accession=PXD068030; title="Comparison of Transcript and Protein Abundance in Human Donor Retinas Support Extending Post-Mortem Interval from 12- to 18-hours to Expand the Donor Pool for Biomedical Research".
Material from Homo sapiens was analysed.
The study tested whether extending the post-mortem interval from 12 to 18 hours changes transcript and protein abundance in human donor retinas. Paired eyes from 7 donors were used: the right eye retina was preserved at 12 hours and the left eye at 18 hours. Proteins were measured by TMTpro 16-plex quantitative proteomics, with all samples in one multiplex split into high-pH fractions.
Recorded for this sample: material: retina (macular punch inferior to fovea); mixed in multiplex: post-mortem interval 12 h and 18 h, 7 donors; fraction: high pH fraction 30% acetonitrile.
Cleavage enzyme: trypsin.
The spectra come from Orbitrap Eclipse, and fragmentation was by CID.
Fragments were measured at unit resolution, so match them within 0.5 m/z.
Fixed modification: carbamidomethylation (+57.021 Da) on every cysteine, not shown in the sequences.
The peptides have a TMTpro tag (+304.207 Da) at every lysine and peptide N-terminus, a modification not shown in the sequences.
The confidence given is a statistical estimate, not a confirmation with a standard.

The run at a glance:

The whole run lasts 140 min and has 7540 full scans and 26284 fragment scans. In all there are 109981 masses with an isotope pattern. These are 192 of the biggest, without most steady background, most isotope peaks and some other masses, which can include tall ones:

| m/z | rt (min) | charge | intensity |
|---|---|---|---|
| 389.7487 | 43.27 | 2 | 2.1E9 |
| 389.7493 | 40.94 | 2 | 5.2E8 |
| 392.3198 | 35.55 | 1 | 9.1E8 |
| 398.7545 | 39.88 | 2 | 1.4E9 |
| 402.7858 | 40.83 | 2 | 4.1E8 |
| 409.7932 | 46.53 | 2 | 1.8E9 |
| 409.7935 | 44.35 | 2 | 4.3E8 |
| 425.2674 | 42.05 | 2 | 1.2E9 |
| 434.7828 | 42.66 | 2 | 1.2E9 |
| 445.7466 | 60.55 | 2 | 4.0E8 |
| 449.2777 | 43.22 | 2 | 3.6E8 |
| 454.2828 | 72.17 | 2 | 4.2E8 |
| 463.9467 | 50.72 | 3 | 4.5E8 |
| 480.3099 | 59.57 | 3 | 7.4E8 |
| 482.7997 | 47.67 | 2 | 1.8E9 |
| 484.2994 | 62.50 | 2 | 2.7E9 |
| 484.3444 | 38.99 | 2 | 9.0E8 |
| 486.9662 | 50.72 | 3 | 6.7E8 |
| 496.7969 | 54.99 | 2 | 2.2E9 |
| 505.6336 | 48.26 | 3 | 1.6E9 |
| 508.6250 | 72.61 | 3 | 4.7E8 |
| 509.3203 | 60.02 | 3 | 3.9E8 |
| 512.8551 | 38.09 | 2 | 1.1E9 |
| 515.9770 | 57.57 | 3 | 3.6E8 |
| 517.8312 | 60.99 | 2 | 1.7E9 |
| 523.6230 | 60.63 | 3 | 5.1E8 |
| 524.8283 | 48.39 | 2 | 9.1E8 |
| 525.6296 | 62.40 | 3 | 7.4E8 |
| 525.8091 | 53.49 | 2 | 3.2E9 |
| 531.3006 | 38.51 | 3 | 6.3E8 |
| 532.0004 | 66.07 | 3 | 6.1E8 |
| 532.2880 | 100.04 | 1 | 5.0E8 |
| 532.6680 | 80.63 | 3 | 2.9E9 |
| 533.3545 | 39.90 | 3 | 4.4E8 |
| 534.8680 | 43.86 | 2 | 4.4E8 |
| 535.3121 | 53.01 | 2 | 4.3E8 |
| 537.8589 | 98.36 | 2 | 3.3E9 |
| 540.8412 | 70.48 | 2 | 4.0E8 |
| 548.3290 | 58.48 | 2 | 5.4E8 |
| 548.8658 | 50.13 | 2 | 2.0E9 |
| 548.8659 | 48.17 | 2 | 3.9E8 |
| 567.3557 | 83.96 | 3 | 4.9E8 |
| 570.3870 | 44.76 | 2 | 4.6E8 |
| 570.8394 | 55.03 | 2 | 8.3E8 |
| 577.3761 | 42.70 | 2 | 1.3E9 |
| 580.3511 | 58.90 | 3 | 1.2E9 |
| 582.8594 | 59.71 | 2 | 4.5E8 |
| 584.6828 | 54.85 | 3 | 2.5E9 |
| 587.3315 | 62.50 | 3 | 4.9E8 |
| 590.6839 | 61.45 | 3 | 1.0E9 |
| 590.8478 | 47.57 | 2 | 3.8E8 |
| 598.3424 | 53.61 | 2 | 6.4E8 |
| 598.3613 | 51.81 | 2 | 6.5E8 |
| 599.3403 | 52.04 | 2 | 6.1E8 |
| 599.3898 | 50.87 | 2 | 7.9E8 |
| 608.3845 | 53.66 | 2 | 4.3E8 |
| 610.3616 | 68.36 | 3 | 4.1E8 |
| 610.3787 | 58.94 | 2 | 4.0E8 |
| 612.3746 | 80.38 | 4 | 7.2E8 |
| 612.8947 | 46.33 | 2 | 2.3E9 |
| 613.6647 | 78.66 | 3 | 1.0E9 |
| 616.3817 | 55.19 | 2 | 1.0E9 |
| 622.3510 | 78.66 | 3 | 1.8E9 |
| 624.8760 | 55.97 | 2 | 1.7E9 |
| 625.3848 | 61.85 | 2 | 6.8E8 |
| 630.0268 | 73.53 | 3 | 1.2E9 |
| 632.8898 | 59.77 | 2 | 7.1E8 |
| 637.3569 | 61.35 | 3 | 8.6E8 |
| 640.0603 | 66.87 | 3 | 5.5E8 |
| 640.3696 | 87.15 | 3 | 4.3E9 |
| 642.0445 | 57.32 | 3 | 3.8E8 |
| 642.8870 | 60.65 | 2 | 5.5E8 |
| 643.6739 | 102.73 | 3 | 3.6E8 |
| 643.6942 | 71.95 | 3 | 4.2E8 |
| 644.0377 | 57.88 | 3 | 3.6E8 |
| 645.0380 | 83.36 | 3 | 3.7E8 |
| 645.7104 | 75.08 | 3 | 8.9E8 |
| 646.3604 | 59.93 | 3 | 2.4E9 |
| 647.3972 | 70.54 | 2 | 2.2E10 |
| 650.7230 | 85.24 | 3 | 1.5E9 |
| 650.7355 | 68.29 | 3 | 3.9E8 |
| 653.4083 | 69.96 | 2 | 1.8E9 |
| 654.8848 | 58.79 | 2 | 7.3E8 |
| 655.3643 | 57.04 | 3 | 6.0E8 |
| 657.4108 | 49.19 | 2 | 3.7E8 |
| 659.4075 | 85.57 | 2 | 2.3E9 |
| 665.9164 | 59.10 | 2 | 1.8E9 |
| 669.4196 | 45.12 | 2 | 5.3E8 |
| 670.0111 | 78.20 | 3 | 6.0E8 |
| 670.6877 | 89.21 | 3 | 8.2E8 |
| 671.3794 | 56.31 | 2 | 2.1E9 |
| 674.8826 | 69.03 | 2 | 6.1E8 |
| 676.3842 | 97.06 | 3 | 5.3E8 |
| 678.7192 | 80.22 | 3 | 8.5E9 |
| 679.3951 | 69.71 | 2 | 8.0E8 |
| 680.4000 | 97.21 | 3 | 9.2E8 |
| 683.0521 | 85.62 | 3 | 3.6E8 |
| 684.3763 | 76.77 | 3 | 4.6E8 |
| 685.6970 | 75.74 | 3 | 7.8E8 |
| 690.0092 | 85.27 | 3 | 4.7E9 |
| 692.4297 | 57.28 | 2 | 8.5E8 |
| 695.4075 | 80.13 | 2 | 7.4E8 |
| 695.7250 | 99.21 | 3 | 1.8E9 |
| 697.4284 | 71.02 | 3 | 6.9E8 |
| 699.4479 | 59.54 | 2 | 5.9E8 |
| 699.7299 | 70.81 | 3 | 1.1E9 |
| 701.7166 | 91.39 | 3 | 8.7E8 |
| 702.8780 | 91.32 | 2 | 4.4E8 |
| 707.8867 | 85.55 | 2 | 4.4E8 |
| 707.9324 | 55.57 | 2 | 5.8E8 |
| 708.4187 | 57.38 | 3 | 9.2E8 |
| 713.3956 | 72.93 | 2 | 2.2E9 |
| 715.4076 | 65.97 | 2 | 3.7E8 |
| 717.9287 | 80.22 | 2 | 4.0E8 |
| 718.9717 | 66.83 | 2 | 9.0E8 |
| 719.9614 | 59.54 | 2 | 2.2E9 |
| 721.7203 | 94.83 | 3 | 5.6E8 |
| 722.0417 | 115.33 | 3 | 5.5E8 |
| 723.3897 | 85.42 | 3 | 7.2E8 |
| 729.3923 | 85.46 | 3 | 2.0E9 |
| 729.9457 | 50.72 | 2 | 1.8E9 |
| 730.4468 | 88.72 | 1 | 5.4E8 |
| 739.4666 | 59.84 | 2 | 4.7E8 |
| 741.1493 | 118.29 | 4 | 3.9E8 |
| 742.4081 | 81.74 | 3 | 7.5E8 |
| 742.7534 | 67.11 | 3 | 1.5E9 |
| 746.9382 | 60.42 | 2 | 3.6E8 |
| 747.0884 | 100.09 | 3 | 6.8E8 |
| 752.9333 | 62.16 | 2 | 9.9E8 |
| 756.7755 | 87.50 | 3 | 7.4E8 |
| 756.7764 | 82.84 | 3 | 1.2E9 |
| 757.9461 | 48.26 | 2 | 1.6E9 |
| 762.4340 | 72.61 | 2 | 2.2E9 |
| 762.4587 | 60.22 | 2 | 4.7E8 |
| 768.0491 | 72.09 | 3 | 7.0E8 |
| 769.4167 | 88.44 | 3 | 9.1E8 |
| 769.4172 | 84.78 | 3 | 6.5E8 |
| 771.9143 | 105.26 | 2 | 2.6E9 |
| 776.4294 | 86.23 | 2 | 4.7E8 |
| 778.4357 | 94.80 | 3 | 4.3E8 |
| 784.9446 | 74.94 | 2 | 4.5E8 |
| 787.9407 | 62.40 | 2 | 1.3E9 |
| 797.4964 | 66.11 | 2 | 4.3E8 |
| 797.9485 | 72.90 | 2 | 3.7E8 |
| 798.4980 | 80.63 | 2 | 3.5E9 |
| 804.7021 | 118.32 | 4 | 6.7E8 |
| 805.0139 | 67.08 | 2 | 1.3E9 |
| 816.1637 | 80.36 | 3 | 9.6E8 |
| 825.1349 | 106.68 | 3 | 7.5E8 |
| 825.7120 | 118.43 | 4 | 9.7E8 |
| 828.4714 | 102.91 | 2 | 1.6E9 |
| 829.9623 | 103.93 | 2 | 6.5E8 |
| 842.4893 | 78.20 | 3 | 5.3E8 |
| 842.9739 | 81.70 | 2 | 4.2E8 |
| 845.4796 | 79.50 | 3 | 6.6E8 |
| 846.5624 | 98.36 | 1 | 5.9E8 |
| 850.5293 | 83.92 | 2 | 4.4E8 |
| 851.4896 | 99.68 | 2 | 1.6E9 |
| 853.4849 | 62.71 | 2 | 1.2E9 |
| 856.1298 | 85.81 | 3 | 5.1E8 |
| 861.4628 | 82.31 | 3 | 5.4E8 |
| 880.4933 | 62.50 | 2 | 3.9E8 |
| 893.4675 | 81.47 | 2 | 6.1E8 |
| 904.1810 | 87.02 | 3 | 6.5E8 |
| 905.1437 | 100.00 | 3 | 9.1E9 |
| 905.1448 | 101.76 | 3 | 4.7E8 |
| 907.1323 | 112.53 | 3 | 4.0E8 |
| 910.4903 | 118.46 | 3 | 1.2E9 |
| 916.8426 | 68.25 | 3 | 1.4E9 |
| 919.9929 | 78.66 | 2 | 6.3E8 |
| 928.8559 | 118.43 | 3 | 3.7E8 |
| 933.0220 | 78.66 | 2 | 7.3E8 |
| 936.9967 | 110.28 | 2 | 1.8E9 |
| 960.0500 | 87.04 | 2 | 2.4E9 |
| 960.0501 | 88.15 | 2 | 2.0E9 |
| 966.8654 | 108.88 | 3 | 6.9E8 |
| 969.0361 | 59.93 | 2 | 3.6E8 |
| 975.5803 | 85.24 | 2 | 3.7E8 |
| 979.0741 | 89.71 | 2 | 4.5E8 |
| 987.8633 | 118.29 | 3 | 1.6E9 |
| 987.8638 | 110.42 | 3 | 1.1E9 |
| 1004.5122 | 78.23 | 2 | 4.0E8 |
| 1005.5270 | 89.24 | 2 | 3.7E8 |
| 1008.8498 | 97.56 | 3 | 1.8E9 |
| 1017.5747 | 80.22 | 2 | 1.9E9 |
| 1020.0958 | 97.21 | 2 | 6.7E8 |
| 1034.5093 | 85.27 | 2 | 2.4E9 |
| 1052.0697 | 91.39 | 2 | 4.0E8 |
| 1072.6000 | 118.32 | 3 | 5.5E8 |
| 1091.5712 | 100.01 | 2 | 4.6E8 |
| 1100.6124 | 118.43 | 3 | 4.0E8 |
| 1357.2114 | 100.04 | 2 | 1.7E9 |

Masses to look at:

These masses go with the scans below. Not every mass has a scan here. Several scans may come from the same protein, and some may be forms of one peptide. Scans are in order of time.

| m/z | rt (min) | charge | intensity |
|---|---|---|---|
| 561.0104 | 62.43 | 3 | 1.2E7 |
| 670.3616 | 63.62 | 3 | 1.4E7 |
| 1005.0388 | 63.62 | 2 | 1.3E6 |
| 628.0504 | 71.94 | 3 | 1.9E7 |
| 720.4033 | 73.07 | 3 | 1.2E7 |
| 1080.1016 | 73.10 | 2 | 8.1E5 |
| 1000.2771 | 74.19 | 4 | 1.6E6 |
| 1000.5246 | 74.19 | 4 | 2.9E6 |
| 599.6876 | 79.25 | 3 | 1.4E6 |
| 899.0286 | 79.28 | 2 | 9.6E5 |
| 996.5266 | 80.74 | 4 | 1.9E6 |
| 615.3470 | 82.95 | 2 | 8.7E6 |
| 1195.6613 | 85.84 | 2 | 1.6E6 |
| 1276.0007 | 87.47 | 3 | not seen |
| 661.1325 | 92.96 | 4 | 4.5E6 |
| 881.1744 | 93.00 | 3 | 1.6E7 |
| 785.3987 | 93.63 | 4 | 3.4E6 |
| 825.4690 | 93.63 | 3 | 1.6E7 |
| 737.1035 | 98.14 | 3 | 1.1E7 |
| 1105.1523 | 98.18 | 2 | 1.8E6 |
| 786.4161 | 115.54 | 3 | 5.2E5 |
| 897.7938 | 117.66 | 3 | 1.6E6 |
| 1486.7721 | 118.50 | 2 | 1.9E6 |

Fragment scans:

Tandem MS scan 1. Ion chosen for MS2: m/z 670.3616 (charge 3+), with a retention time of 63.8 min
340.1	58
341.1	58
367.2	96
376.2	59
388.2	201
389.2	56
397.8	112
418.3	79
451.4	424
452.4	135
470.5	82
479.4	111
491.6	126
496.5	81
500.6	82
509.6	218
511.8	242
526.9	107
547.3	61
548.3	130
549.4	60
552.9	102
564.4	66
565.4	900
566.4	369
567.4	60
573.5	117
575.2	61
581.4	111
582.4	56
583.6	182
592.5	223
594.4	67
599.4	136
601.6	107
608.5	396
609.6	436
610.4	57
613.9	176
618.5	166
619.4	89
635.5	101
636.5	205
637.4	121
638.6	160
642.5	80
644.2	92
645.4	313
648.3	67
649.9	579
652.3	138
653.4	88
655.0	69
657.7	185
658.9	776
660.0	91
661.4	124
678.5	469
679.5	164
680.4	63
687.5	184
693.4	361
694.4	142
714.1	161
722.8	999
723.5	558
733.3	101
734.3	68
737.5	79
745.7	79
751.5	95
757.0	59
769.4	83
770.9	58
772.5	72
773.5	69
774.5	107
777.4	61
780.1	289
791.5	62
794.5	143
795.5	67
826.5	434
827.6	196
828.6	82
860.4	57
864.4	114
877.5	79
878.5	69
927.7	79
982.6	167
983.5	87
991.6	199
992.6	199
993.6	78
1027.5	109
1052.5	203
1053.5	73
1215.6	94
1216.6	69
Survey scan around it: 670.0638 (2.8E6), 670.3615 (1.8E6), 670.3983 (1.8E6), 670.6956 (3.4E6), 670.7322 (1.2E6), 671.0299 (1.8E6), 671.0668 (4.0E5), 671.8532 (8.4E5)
Ranking:
#1 TICFPEYTGANK, firm
Assignments: y5²⁺ (397.8); y1 (451.4); y1 13C (452.4); y6²⁺ (479.4); b6²⁺ (526.9); y2-NH3 (548.3); y2-NH3 13C (549.4); y2 (565.4); y2 13C (566.4); y8²⁺ (592.5); b7²⁺ (608.5); y3 (636.5); b8-H2O²⁺ (649.9); b8²⁺ (658.9); b3-H2O (661.4); b9-H2O²⁺ (678.5); b9²⁺ (687.5); y4 (693.4); y4 13C (694.4); b10²⁺ (722.8); y5-NH3 (777.4); b11²⁺ (780.1); y5 (794.5); y5 13C (795.5); b4 (826.5); b4 13C (827.6); b6 (1052.5); b6 13C (1053.5); b7 (1215.6); b7 13C (1216.6)

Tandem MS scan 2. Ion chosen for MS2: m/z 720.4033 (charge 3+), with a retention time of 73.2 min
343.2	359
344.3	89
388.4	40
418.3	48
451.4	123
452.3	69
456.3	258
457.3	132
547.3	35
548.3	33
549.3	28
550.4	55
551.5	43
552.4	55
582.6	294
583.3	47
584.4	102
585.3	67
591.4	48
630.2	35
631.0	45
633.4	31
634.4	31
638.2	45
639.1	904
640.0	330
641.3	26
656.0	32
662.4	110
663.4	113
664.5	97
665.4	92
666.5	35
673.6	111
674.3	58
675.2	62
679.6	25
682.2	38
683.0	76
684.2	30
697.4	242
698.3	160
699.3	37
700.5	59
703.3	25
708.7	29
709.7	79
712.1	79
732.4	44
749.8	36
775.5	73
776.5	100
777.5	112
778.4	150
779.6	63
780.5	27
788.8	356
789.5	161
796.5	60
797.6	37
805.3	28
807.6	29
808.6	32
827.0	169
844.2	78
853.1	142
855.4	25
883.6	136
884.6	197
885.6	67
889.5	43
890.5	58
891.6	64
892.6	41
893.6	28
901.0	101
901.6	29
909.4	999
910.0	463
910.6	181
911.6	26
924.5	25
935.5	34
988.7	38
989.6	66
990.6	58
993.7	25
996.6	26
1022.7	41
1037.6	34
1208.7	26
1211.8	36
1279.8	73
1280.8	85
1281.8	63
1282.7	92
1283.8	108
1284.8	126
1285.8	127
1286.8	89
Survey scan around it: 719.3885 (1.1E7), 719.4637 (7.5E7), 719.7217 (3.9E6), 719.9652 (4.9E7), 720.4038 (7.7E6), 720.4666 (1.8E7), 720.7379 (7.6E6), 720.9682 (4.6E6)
Ranking:
#1 GSAAALCNNLSVLQLPAR, good
Assignments: y3 (343.2); y4 (456.3); b9²⁺ (582.6); y5 (584.4); b4 (591.4); b10²⁺ (639.1); b5 (662.4); b11-H2O²⁺ (673.6); y6 (697.4); b6 (775.5); y7-H2O (778.4); b13²⁺ (788.8); y7 (796.5); y7 13C (797.6); y8 (883.6); b15²⁺ (909.4); b7 (935.5); y9 (996.6)

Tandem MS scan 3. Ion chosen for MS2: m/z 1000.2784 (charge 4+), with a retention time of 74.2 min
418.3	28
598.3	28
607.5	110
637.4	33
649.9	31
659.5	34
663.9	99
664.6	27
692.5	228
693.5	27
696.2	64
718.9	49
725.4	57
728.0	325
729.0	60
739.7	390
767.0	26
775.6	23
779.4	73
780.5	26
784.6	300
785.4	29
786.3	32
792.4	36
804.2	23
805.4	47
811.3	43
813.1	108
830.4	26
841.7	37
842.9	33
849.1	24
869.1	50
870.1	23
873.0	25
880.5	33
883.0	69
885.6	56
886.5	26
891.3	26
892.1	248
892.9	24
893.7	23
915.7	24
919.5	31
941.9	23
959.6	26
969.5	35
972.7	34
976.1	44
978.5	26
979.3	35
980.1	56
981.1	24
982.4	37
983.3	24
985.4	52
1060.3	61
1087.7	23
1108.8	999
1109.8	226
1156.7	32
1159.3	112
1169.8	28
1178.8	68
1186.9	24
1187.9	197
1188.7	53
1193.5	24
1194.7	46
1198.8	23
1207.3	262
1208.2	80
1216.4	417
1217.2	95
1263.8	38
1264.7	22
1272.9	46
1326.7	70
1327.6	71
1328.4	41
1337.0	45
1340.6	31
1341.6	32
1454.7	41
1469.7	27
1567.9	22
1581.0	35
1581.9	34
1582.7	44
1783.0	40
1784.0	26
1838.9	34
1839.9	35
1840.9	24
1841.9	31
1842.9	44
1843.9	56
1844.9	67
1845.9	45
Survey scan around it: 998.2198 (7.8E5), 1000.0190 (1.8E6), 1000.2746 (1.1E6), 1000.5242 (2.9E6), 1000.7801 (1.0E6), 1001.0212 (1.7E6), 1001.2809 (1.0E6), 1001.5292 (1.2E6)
Ranking:
#1 FGQAATM(+15.99)EGIGAIGGTPPAFNRAAPGAEFAPN(+0.98)KR, tentative
#2 FGQAATM(+15.99)EGIGAIGGTPPAFN(+0.98)RAAPGAEFAPNKR, speculative
The fragments leave the site open.
Assignments (first sequence): y2 (607.5); b3 (637.4); b10²⁺ (663.9); b11²⁺ (692.5); b12²⁺ (728.0); y18³⁺ (739.7); b5 (779.4); b5 13C (780.5); b13²⁺ (784.6); b14²⁺ (813.1); b6 (880.5); y17²⁺ (1060.3); y18²⁺ (1108.8); b8 (1156.7); y19²⁺ (1159.3); y20²⁺ (1187.9); y21-H2O²⁺ (1207.3); y21²⁺ (1216.4); y22²⁺ (1272.9); b10 (1326.7); b12 (1454.7); b13 (1567.9); b16 (1783.0); b16 13C (1784.0)

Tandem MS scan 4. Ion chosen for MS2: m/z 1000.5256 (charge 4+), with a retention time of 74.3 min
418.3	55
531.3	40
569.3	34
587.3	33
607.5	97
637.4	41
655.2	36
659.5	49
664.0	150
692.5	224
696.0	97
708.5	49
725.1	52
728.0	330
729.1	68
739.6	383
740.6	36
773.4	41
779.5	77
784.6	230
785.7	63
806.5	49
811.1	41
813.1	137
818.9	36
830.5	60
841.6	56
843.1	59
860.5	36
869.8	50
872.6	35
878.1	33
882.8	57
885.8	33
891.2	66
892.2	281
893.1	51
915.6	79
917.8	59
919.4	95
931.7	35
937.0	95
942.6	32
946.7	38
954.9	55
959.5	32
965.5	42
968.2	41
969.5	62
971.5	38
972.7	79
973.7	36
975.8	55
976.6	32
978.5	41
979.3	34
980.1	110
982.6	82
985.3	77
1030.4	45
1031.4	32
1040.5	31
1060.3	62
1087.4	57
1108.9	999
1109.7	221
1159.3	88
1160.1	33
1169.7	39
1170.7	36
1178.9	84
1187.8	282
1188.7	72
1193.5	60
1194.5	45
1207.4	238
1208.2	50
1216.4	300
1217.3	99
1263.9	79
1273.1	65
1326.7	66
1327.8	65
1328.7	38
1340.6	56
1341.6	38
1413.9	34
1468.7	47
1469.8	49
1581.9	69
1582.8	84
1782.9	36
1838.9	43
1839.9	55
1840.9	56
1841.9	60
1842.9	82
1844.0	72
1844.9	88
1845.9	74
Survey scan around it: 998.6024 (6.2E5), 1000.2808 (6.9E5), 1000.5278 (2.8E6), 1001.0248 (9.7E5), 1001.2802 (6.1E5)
Ranking:
#1 FGQAATM(+15.99)EGIGAIGGTPPAFN(+0.98)RAAPGAEFAPNKR via the M+1 peak, tentative
#2 FGQAATM(+15.99)EGIGAIGGTPPAFNRAAPGAEFAPN(+0.98)KR via the M+1 peak, speculative
Assignments (first sequence): y2 (607.5); b3 (637.4); b10²⁺ (664.0); b11²⁺ (692.5); y10²⁺ (696.0); b4 (708.5); b12²⁺ (728.0); y18³⁺ (739.6); b5 (779.5); b13²⁺ (784.6); b14²⁺ (813.1); b16²⁺ (892.2); b18-H2O²⁺ (980.1); y17²⁺ (1060.3); y18²⁺ (1108.9); y19²⁺ (1159.3); y20-H2O²⁺ (1178.9); y20²⁺ (1187.8); y21-H2O²⁺ (1207.4); y21²⁺ (1216.4); b10 (1326.7); b10 13C (1327.8); b16 (1782.9)

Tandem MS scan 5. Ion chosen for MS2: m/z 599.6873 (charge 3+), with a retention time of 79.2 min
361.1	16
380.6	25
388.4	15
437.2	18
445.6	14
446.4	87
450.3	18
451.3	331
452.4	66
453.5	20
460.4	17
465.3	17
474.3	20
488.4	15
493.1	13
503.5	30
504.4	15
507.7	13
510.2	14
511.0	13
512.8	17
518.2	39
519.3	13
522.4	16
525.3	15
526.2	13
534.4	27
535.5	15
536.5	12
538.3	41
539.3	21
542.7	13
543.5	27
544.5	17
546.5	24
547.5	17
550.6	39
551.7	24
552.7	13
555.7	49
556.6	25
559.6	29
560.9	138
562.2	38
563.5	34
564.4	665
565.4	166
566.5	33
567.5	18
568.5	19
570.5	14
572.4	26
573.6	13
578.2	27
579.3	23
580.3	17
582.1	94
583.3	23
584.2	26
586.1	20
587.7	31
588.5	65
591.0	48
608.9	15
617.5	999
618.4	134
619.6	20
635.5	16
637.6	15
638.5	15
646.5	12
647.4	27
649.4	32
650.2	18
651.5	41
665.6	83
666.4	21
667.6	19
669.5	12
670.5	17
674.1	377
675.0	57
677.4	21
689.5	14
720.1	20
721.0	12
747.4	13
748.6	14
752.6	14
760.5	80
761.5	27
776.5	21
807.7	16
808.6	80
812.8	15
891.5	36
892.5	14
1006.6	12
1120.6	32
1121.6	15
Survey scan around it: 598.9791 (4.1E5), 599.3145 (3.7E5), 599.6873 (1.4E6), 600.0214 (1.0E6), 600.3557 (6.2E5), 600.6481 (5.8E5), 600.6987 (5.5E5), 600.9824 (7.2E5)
Ranking:
#1 VNELMDNIIK, firm
Assignments: b5²⁺ (446.4); y1 (451.3); y1 13C (452.4); b7²⁺ (560.9); y2 (564.4); y2 13C (565.4); b8²⁺ (617.5); b3 (647.4); b9²⁺ (674.1); y3 (677.4); b4 (760.5); b4 13C (761.5); b5 (891.5); b5 13C (892.5); b7 (1120.6); b7 13C (1121.6)

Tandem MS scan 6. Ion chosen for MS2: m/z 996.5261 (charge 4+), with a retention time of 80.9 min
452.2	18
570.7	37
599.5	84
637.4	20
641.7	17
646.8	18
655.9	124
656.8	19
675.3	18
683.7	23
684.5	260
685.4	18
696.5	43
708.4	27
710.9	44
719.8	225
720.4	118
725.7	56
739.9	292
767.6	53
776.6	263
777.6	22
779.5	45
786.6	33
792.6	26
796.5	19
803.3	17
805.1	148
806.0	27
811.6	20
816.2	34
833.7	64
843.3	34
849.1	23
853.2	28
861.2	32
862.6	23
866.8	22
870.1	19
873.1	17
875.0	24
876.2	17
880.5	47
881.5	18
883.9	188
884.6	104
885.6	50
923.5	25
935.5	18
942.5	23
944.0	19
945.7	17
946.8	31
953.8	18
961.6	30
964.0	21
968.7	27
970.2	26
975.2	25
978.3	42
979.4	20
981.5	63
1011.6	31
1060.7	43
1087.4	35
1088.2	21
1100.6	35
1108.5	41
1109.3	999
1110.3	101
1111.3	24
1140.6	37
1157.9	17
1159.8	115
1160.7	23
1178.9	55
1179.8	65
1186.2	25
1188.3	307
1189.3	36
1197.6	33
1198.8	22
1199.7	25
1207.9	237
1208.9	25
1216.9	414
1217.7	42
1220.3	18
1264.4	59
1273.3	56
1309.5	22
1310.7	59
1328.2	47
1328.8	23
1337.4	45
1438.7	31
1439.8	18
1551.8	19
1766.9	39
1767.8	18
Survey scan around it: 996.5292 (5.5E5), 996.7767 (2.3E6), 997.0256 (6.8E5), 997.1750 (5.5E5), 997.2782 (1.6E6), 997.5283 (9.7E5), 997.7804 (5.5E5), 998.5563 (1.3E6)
Ranking:
#1 FGQAATMEGIGAIGGTPPAFNRAAPGAEFAPN(+0.98)KR via the M+1 peak, fair
#2 FGQAATMEGIGAIGGTPPAFN(+0.98)RAAPGAEFAPNKR via the M+1 peak, speculative
Assignments (first sequence): b9²⁺ (599.5); b10²⁺ (655.9); b11²⁺ (684.5); b4 (708.4); b12²⁺ (719.8); y18³⁺ (739.9); b13²⁺ (776.6); b5 (779.5); b14²⁺ or y21-H2O³⁺ (805.1); b6 (880.5); b6 13C (881.5); b16²⁺ (883.9); b8 (1140.6); b9 (1197.6); b9 13C (1198.8); b10 (1310.7); b12 (1438.7); b12 13C (1439.8); b16 (1766.9); b16 13C (1767.8)

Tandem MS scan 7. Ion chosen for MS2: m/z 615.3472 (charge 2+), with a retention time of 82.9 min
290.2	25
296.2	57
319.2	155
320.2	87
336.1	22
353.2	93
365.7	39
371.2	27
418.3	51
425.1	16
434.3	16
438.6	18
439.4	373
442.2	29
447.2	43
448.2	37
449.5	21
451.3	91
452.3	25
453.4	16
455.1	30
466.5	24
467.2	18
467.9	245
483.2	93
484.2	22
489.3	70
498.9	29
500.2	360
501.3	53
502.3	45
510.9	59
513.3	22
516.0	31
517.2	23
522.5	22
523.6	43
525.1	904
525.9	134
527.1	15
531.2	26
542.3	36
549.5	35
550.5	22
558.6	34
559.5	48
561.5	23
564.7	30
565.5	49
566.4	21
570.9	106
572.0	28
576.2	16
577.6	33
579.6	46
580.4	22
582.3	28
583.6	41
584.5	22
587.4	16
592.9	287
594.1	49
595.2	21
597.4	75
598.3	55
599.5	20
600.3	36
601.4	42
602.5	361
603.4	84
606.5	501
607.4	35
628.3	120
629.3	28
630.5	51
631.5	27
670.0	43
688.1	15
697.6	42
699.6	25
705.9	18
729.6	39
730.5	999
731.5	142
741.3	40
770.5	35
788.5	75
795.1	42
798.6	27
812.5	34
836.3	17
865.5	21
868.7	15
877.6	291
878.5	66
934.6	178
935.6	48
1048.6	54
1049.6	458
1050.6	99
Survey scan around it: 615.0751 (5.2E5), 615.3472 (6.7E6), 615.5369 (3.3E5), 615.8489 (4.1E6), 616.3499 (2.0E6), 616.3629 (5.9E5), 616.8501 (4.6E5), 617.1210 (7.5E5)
Ranking:
#1 LAIQFGNY, firm
Assignments: y2 (296.2); y3-NH3 (336.1); y3 (353.2); b1 (418.3); y4-NH3 (483.2); y4-NH3 13C (484.2); b2 (489.3); y4 (500.2); y4 13C (501.3); b3 (602.5); b3 13C (603.4); p-H2O²⁺ (606.5); y5 (628.3); y5 13C (629.3); b4 (730.5); b4 13C (731.5); y6 (741.3); y7 (812.5); b5 (877.6); b5 13C (878.5); b6 (934.6); b6 13C (935.6); b7 (1048.6)

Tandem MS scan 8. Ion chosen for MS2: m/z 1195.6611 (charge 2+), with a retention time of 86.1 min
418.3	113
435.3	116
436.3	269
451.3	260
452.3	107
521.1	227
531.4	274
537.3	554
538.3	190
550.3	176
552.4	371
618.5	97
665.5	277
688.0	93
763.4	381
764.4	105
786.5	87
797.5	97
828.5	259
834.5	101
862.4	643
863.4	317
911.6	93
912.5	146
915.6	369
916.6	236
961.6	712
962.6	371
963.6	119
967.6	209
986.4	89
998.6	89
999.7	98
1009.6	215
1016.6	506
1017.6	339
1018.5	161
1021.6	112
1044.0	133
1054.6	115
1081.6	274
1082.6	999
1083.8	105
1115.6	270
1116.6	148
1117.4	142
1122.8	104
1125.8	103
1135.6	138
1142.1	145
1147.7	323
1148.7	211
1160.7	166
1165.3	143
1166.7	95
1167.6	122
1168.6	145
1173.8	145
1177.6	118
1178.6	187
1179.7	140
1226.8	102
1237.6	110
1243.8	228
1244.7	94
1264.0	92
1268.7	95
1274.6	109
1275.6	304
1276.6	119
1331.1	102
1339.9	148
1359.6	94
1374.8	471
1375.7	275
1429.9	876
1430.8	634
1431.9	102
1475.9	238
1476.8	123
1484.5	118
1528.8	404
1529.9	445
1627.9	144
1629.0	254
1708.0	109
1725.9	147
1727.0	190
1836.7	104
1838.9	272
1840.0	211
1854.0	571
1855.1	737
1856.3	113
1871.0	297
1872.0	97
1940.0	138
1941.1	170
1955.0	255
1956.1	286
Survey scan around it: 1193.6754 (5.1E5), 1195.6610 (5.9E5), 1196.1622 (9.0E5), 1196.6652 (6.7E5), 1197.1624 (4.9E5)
Ranking:
#1 MTPEVVGEQVTSYLTK, firm
Assignments: b1 (436.3); y1 (451.3); y1 13C (452.3); b2 (537.3); b2 13C (538.3); y2 (552.4); y3 (665.5); b4 (763.4); b4 13C (764.4); y4 (828.5); a5 (834.5); b5 (862.4); b5 13C (863.4); y5 (915.6); y5 13C (916.6); b6 (961.6); b6 13C (962.6); y6-H2O (998.6); y6 (1016.6); y6 13C (1017.6); b7 (1018.5); y7 (1115.6); y7 13C (1116.6); b8 (1147.7); b8 13C (1148.7); y8-NH3 (1226.8); y8 (1243.8); y8 13C (1244.7); b9 (1275.6); b9 13C (1276.6); b10 (1374.8); b10 13C (1375.7); y10 (1429.9); y10 13C (1430.8); b11 (1475.9); b11 13C (1476.8); y11 (1528.8); y11 13C (1529.9); y12 (1627.9); b13 (1725.9); b13 13C (1727.0); b14 (1838.9); b14 13C (1840.0); y14 (1854.0); y14 13C (1855.1); b15 (1940.0); b15 13C (1941.1); y15 (1955.0); y15 13C (1956.1)

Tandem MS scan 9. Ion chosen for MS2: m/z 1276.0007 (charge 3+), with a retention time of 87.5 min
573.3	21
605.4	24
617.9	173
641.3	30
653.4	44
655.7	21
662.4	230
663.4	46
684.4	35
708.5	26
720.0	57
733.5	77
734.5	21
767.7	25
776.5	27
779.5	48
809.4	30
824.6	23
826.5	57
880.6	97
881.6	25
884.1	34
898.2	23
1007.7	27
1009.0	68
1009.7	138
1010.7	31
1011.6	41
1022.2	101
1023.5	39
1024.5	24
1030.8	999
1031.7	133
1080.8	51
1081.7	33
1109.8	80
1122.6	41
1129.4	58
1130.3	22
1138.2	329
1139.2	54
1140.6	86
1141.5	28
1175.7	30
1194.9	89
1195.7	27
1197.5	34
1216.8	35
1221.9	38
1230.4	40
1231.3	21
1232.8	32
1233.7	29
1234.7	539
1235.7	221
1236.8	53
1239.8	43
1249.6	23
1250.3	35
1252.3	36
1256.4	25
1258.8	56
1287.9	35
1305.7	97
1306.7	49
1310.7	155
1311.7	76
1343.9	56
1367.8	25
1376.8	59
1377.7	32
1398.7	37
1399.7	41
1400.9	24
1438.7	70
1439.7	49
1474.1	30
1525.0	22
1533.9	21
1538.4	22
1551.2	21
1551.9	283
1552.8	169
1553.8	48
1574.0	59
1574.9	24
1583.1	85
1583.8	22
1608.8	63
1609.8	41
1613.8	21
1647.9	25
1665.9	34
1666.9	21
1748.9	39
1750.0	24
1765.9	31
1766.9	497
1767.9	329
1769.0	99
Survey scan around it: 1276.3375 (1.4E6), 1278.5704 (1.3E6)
Ranking:
#1 FGQAATMEGIGAIGGTPPAFNR(+0.98)AAPGAEFAPNK, tentative
#2 FGQAATMEGIGAIGGTPPAFN(+0.98)RAAPGAEFAPNK, speculative
The fragments leave the site open.
Assignments (first sequence): y9²⁺ (617.9); y3 (662.4); y3 13C (663.4); b4 (708.5); y4 (733.5); y4 13C (734.5); b5 (779.5); y5 (880.6); y5 13C (881.6); y6 (1009.7); y6 13C (1010.7); b7 (1011.6); y17²⁺ (1030.8); y19²⁺ (1109.8); y20²⁺ (1138.2); b8 (1140.6); b8 13C (1141.5); y21²⁺ (1194.9); b9 (1197.5); y9 (1234.7); y9 13C (1235.7); y23²⁺ (1258.8); y10 (1305.7); y10 13C (1306.7); b10 (1310.7); b10 13C (1311.7); b11 (1367.8); y11 (1376.8); y11 13C (1377.7); b12 (1438.7); b12 13C (1439.7); b13 (1551.9); b13 13C (1552.8); b30²⁺ (1583.1); b14 (1608.8); b14 13C (1609.8); b15 (1665.9); b15 13C (1666.9); b16-H2O (1748.9); b16-H2O 13C (1750.0); b16 (1766.9); b16 13C (1767.9)

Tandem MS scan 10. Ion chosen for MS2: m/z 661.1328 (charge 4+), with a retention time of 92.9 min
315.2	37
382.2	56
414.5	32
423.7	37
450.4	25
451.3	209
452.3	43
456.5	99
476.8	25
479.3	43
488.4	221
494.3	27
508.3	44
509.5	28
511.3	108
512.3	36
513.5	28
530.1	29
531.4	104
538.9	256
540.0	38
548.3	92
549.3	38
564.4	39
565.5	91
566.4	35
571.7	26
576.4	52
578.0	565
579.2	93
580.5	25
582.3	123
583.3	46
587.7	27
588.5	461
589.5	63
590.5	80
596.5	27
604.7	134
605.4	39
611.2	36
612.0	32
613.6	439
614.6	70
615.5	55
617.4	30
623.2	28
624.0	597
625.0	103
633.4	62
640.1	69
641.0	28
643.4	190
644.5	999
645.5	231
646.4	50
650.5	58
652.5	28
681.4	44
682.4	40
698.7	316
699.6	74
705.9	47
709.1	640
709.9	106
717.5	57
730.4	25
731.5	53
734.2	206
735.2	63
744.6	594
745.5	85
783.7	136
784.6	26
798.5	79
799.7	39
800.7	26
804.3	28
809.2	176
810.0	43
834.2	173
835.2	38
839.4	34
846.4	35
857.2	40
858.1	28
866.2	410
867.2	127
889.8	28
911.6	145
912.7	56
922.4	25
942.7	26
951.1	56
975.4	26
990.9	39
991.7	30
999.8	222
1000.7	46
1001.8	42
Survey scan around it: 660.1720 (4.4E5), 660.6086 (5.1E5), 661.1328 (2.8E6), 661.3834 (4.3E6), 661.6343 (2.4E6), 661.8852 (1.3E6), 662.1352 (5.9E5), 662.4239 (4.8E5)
Ranking:
#1 ILIPGINEAVAAVTEEEHK, firm
Assignments: y1 (451.3); y1 13C (452.3); b6²⁺ (456.5); y5²⁺ (488.4); b2 (531.4); y6²⁺ (538.9); y13³⁺ or b8²⁺ (578.0); y2 (588.5); y2 13C (589.5); b9-H2O²⁺ (604.7); b9²⁺ (613.6); y8²⁺ (624.0); b3 (644.5); b3 13C (645.5); b11²⁺ (698.7); y10²⁺ (709.1); y3 (717.5); b12²⁺ (734.2); y11²⁺ (744.6); b13²⁺ (783.7); b5 (798.5); b5 13C (799.7); y12²⁺ (809.2); b14²⁺ (834.2); y4 (846.4); y13²⁺ (866.2); b6 (911.6); b6 13C (912.7); y16²⁺ (999.8)

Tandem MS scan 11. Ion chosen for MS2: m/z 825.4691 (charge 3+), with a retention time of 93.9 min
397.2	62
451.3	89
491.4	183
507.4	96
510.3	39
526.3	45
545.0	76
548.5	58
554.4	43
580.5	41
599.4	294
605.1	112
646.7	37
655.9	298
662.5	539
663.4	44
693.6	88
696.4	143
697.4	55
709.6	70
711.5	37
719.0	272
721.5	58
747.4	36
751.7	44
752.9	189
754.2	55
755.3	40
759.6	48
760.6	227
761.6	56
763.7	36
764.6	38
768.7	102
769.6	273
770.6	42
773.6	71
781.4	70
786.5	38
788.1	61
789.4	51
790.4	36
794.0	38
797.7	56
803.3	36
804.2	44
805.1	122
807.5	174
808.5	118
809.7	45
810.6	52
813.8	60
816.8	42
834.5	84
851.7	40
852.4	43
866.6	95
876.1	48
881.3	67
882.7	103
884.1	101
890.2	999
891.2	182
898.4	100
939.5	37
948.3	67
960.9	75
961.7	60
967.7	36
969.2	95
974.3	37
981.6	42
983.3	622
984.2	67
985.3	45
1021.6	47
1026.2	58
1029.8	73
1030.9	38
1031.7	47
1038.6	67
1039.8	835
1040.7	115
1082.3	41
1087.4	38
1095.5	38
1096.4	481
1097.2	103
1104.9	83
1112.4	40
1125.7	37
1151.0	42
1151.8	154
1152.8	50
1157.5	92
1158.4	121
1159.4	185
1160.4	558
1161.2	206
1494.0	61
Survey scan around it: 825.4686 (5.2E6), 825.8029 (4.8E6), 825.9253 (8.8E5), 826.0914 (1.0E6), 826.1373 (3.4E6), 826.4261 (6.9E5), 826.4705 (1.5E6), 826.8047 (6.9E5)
Ranking:
#1 EKDNIDITLQWLIQH, firm
Assignments: y3 (397.2); b3²⁺ (491.4); y4 (510.3); b5²⁺ (605.1); b6²⁺ (662.5); y5 (696.4); y5 13C (697.4); b7²⁺ (719.0); y12²⁺ (747.4); b8-H2O²⁺ (760.6); b8²⁺ (769.6); y13²⁺ (805.1); y6-NH3 (807.5); y6-NH3 13C (808.5); b2 (866.6); b10²⁺ (890.2); b3 (981.6); b11²⁺ (983.3); y8 (1038.6); b12²⁺ (1039.8); b4 (1095.5); b13²⁺ (1096.4); y9 or b14-NH3²⁺ (1151.8); b14²⁺ (1160.4)

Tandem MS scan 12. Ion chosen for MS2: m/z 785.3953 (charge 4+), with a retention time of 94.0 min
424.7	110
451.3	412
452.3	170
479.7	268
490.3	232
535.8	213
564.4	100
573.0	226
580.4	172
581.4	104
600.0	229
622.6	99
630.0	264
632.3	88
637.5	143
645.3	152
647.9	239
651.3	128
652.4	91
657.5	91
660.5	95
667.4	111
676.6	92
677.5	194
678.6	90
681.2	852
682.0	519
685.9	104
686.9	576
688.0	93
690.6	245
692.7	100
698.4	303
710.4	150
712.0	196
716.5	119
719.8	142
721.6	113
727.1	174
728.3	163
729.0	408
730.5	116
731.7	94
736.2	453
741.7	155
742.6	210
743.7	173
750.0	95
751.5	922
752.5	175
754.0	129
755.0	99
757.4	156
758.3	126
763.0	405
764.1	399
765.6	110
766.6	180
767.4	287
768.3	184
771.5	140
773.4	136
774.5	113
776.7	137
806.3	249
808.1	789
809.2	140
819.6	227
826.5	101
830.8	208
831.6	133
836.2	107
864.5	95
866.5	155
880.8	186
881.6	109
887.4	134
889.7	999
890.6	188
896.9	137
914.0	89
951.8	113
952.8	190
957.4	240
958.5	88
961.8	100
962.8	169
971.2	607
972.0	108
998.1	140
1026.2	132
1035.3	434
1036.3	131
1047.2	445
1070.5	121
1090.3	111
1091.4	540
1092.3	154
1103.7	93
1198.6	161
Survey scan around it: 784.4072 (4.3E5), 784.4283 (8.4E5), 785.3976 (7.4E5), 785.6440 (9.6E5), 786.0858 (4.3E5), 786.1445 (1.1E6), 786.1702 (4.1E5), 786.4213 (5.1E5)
Ranking:
#1 EFESCIQYYLENNWLQHEK, firm
Assignments: y1 (451.3); y1 13C (452.3); y2 (580.4); y8²⁺ (686.9); b3 (710.4); y9²⁺ (751.5); b9²⁺ (763.0); y10²⁺ (808.1); b10²⁺ (819.6); y11²⁺ (889.7); b5 (957.4); y12²⁺ (971.2); b13²⁺ (998.1); y13²⁺ (1035.3); b6 (1070.5); b14²⁺ or y14²⁺ (1091.4); b7 (1198.6)

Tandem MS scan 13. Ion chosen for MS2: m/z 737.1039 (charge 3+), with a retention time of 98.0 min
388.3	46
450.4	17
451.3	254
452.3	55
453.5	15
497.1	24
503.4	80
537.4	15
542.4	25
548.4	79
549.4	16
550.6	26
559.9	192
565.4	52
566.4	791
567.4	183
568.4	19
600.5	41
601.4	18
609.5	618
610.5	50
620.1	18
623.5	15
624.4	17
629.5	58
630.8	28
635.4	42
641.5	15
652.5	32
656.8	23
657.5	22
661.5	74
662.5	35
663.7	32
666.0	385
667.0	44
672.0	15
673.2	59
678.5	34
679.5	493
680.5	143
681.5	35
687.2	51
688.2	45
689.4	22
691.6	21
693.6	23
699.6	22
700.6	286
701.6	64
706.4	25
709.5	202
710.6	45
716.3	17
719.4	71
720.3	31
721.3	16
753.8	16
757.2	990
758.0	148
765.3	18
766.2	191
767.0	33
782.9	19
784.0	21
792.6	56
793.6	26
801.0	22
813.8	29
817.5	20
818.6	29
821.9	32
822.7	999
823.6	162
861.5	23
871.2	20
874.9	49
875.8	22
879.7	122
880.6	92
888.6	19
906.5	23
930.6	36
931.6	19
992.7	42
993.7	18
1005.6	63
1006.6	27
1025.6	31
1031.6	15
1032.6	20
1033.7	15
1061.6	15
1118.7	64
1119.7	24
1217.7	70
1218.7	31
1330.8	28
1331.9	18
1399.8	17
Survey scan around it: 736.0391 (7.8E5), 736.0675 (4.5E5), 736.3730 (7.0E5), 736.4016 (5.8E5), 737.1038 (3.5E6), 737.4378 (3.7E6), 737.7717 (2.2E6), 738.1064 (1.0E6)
Ranking:
#1 SDQVN(+0.98)GVLVLSLLDK, firm
Assignments: y1 (451.3); y1 13C (452.3); b7²⁺ (503.4); y2-H2O (548.4); y2-H2O 13C (549.4); b8²⁺ (559.9); y2 (566.4); y2 13C (567.4); b9²⁺ (609.5); b3 (635.4); y9²⁺ (652.5); y3-H2O (661.5); b10²⁺ (666.0); y3 (679.5); y3 13C (680.5); b11-H2O²⁺ (700.6); b11²⁺ (709.5); b12-H2O²⁺ (757.2); b12²⁺ (766.2); y4 (792.6); y4 13C (793.6); b13²⁺ (822.7); y5 (879.7); b6 (906.5); y6 (992.7); y6 13C (993.7); b7 (1005.6); b7 13C (1006.6); b8 (1118.7); b8 13C (1119.7); b9 (1217.7); b9 13C (1218.7); b10 (1330.8); b10 13C (1331.9)

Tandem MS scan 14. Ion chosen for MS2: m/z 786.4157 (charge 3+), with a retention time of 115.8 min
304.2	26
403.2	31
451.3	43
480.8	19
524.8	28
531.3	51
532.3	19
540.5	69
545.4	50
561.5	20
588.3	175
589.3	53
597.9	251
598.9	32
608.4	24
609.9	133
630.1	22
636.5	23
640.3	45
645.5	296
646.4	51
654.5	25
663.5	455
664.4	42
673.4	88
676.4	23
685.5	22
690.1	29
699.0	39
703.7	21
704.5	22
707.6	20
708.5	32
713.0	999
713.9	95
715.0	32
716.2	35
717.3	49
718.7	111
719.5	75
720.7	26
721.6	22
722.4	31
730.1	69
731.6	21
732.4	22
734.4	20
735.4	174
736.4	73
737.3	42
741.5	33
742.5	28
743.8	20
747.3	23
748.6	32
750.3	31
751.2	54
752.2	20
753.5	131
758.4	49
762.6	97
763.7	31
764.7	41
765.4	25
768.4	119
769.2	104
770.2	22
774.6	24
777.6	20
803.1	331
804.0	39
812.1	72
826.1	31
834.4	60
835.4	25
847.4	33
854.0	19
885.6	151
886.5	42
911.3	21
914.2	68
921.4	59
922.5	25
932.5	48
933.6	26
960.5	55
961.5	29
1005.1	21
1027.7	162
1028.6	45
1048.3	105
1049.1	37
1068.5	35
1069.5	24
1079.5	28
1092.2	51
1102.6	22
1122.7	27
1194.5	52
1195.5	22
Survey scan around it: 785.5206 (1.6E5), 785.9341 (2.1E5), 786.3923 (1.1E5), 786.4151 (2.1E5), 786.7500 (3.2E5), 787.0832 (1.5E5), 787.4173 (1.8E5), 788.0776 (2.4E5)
Ranking:
#1 VSNELLEEAFSVFGQVER, firm
Assignments: y2 (304.2); y3 (403.2); y4 (531.3); y4 13C (532.3); y5 (588.3); y5 13C (589.3); b8²⁺ (609.9); b9²⁺ (645.5); b10²⁺ (718.7); b4 (734.4); y6 (735.4); y6 13C (736.4); b11-H2O²⁺ (753.5); b11²⁺ (762.6); b12-H2O²⁺ (803.1); y7 (834.4); y7 13C (835.4); b13²⁺ (885.6); y8 (921.4); y8 13C (922.5); b6 (960.5); b6 13C (961.5); b16²⁺ (1027.7); y9 (1068.5); y9 13C (1069.5)

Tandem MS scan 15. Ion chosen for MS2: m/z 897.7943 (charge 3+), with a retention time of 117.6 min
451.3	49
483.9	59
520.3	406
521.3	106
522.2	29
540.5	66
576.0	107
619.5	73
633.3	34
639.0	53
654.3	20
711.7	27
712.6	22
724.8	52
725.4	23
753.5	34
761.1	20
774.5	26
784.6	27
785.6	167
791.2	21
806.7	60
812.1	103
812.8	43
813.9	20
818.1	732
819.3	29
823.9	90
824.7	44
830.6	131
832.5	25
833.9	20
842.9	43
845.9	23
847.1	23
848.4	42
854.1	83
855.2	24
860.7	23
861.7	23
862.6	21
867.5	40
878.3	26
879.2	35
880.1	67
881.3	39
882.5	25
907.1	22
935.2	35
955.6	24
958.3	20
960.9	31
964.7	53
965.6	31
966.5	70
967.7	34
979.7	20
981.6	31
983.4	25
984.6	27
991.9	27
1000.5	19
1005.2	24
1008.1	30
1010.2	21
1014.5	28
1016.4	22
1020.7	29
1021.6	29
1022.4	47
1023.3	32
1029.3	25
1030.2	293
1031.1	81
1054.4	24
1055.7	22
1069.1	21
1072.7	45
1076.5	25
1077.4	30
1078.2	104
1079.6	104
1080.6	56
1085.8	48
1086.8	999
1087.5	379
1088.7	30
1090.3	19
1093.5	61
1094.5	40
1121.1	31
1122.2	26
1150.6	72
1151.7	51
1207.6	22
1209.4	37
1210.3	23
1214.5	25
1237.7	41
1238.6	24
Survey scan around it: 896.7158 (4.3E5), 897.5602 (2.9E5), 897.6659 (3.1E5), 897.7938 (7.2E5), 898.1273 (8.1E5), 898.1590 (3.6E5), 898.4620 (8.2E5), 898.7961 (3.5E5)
Ranking:
#1 TTFVNVIASGQFNEDMIPTVGF, good
Assignments: y5 (520.3); y5 13C (521.3); b8²⁺ (576.0); y6 (633.3); b3 (654.3); b4 (753.5); b12²⁺ (785.6); b5 (867.5); b6 (966.5); b6 13C (967.7); b16²⁺ (1030.2); b7 (1079.6); b7 13C (1080.6); b17²⁺ (1086.8); b8 (1150.6); b8 13C (1151.7); b9 (1237.7); b9 13C (1238.6)

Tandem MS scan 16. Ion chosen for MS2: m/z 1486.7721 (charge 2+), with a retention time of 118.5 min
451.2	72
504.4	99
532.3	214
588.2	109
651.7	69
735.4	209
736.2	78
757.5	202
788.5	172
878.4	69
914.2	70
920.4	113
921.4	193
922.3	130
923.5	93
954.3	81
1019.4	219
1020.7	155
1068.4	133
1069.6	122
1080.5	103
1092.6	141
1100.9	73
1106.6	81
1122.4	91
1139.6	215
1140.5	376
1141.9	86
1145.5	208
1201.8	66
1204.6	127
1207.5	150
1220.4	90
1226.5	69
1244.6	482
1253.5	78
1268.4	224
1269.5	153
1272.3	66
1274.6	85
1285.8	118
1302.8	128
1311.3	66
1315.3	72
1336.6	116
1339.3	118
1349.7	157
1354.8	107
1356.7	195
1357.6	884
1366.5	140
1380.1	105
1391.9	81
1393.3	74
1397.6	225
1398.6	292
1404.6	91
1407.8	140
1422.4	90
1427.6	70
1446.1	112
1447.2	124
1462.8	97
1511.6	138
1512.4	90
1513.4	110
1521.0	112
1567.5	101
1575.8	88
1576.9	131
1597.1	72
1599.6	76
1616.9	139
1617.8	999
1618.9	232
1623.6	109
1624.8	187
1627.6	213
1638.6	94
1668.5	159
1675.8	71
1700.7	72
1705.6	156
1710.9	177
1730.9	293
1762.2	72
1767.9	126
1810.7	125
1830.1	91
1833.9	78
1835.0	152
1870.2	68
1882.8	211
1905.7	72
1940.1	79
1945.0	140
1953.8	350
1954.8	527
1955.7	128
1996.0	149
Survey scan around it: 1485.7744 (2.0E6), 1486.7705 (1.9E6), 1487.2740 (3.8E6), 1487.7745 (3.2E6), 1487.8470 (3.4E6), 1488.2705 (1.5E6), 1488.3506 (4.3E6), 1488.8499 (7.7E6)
Against scan 14, the neutral mass is about 615.30 Da heavier. Recurring here: scan 14's y5, y6, y8 and y9. Moved by the same mass: that scan's b4 to 1349.7 (b9 here), b6 to 1575.8 (b11 here).
Ranking:
#1 NLPQYVSNELLEEAFSVFGQVER, firm
Assignments: a2 (504.4); b2 (532.3); y5 (588.2); y6 (735.4); y6 13C (736.2); b4 (757.5); b5 (920.4); y8 (921.4); y8 13C (922.3); b6 (1019.4); y9 (1068.4); b7 (1106.6); y10-NH3 (1122.4); y10 (1139.6); y11 (1268.4); y11 13C (1269.5); b9 (1349.7); y12 (1397.6); b10 (1462.8); b11 (1575.8); y14 (1623.6); b13 (1833.9); y17 (1953.8)

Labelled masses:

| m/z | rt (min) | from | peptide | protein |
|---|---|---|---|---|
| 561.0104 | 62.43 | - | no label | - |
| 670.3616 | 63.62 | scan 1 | TICFPEYTGANK | GNAI2 |
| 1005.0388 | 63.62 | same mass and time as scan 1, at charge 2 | TICFPEYTGANK | GNAI2 |
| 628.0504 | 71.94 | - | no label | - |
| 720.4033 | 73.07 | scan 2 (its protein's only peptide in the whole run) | GSAAALCNNLSVLQLPAR | WDR54 (rests on one peptide) |
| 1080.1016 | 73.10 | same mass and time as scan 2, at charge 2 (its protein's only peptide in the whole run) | GSAAALCNNLSVLQLPAR | WDR54 (rests on one peptide) |
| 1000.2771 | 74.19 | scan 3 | FGQAATM(+15.99)EGIGAIGGTPPAFNRAAPGAEFAPN(+0.98)KR (uncertain) | NONO, if the peptide is right |
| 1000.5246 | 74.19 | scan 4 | FGQAATM(+15.99)EGIGAIGGTPPAFN(+0.98)RAAPGAEFAPNKR via the M+1 peak (only a guess) | NONO, if the peptide is right |
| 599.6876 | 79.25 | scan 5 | VNELMDNIIK | SUCO |
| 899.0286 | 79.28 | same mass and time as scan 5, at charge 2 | VNELMDNIIK | SUCO |
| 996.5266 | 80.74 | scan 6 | FGQAATMEGIGAIGGTPPAFNRAAPGAEFAPN(+0.98)KR via the M+1 peak (uncertain) | NONO |
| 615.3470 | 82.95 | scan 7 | LAIQFGNY | BGN |
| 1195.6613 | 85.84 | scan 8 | MTPEVVGEQVTSYLTK | CNDP2 |
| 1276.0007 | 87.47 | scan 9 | FGQAATMEGIGAIGGTPPAFNR(+0.98)AAPGAEFAPNK (site uncertain) | NONO |
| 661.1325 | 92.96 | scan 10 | ILIPGINEAVAAVTEEEHK | CNDP2 |
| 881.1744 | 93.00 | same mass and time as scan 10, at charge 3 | ILIPGINEAVAAVTEEEHK | CNDP2 |
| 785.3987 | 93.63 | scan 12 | EFESCIQYYLENNWLQHEK | DAP3 |
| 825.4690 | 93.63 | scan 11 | EKDNIDITLQWLIQH | ARL8A (or a close relative) |
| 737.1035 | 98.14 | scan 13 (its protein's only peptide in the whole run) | SDQVN(+0.98)GVLVLSLLDK | CAVIN1 (rests on one peptide) |
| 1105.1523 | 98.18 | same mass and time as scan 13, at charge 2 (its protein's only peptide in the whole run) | SDQVN(+0.98)GVLVLSLLDK | CAVIN1 (rests on one peptide) |
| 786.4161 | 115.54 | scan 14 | VSNELLEEAFSVFGQVER | NONO |
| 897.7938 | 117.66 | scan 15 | TTFVNVIASGQFNEDMIPTVGF | ARL8A |
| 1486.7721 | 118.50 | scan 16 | NLPQYVSNELLEEAFSVFGQVER | NONO |

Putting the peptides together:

- Scans 6, 9, 14 and 16: 4 peptides of Non-POU domain-containing octamer-binding protein (NONO, Q15233). These scans cover residues 154-176 and 435-468 of its 471 residues. Scans 3 and 4 may belong here too.
- Scans 8 and 10: 2 peptides of Cytosolic non-specific dipeptidase (CNDP2, Q96KP4). These scans cover residues 257-275 and 348-363 of its 475 residues.
- Scans 11 and 15: 2 peptides of ADP-ribosylation factor-like protein 8A (ARL8A, Q96BM9). These scans cover residues 34-55 and 166-180 of its 186 residues. 1 of the peptides could also come from a close relative.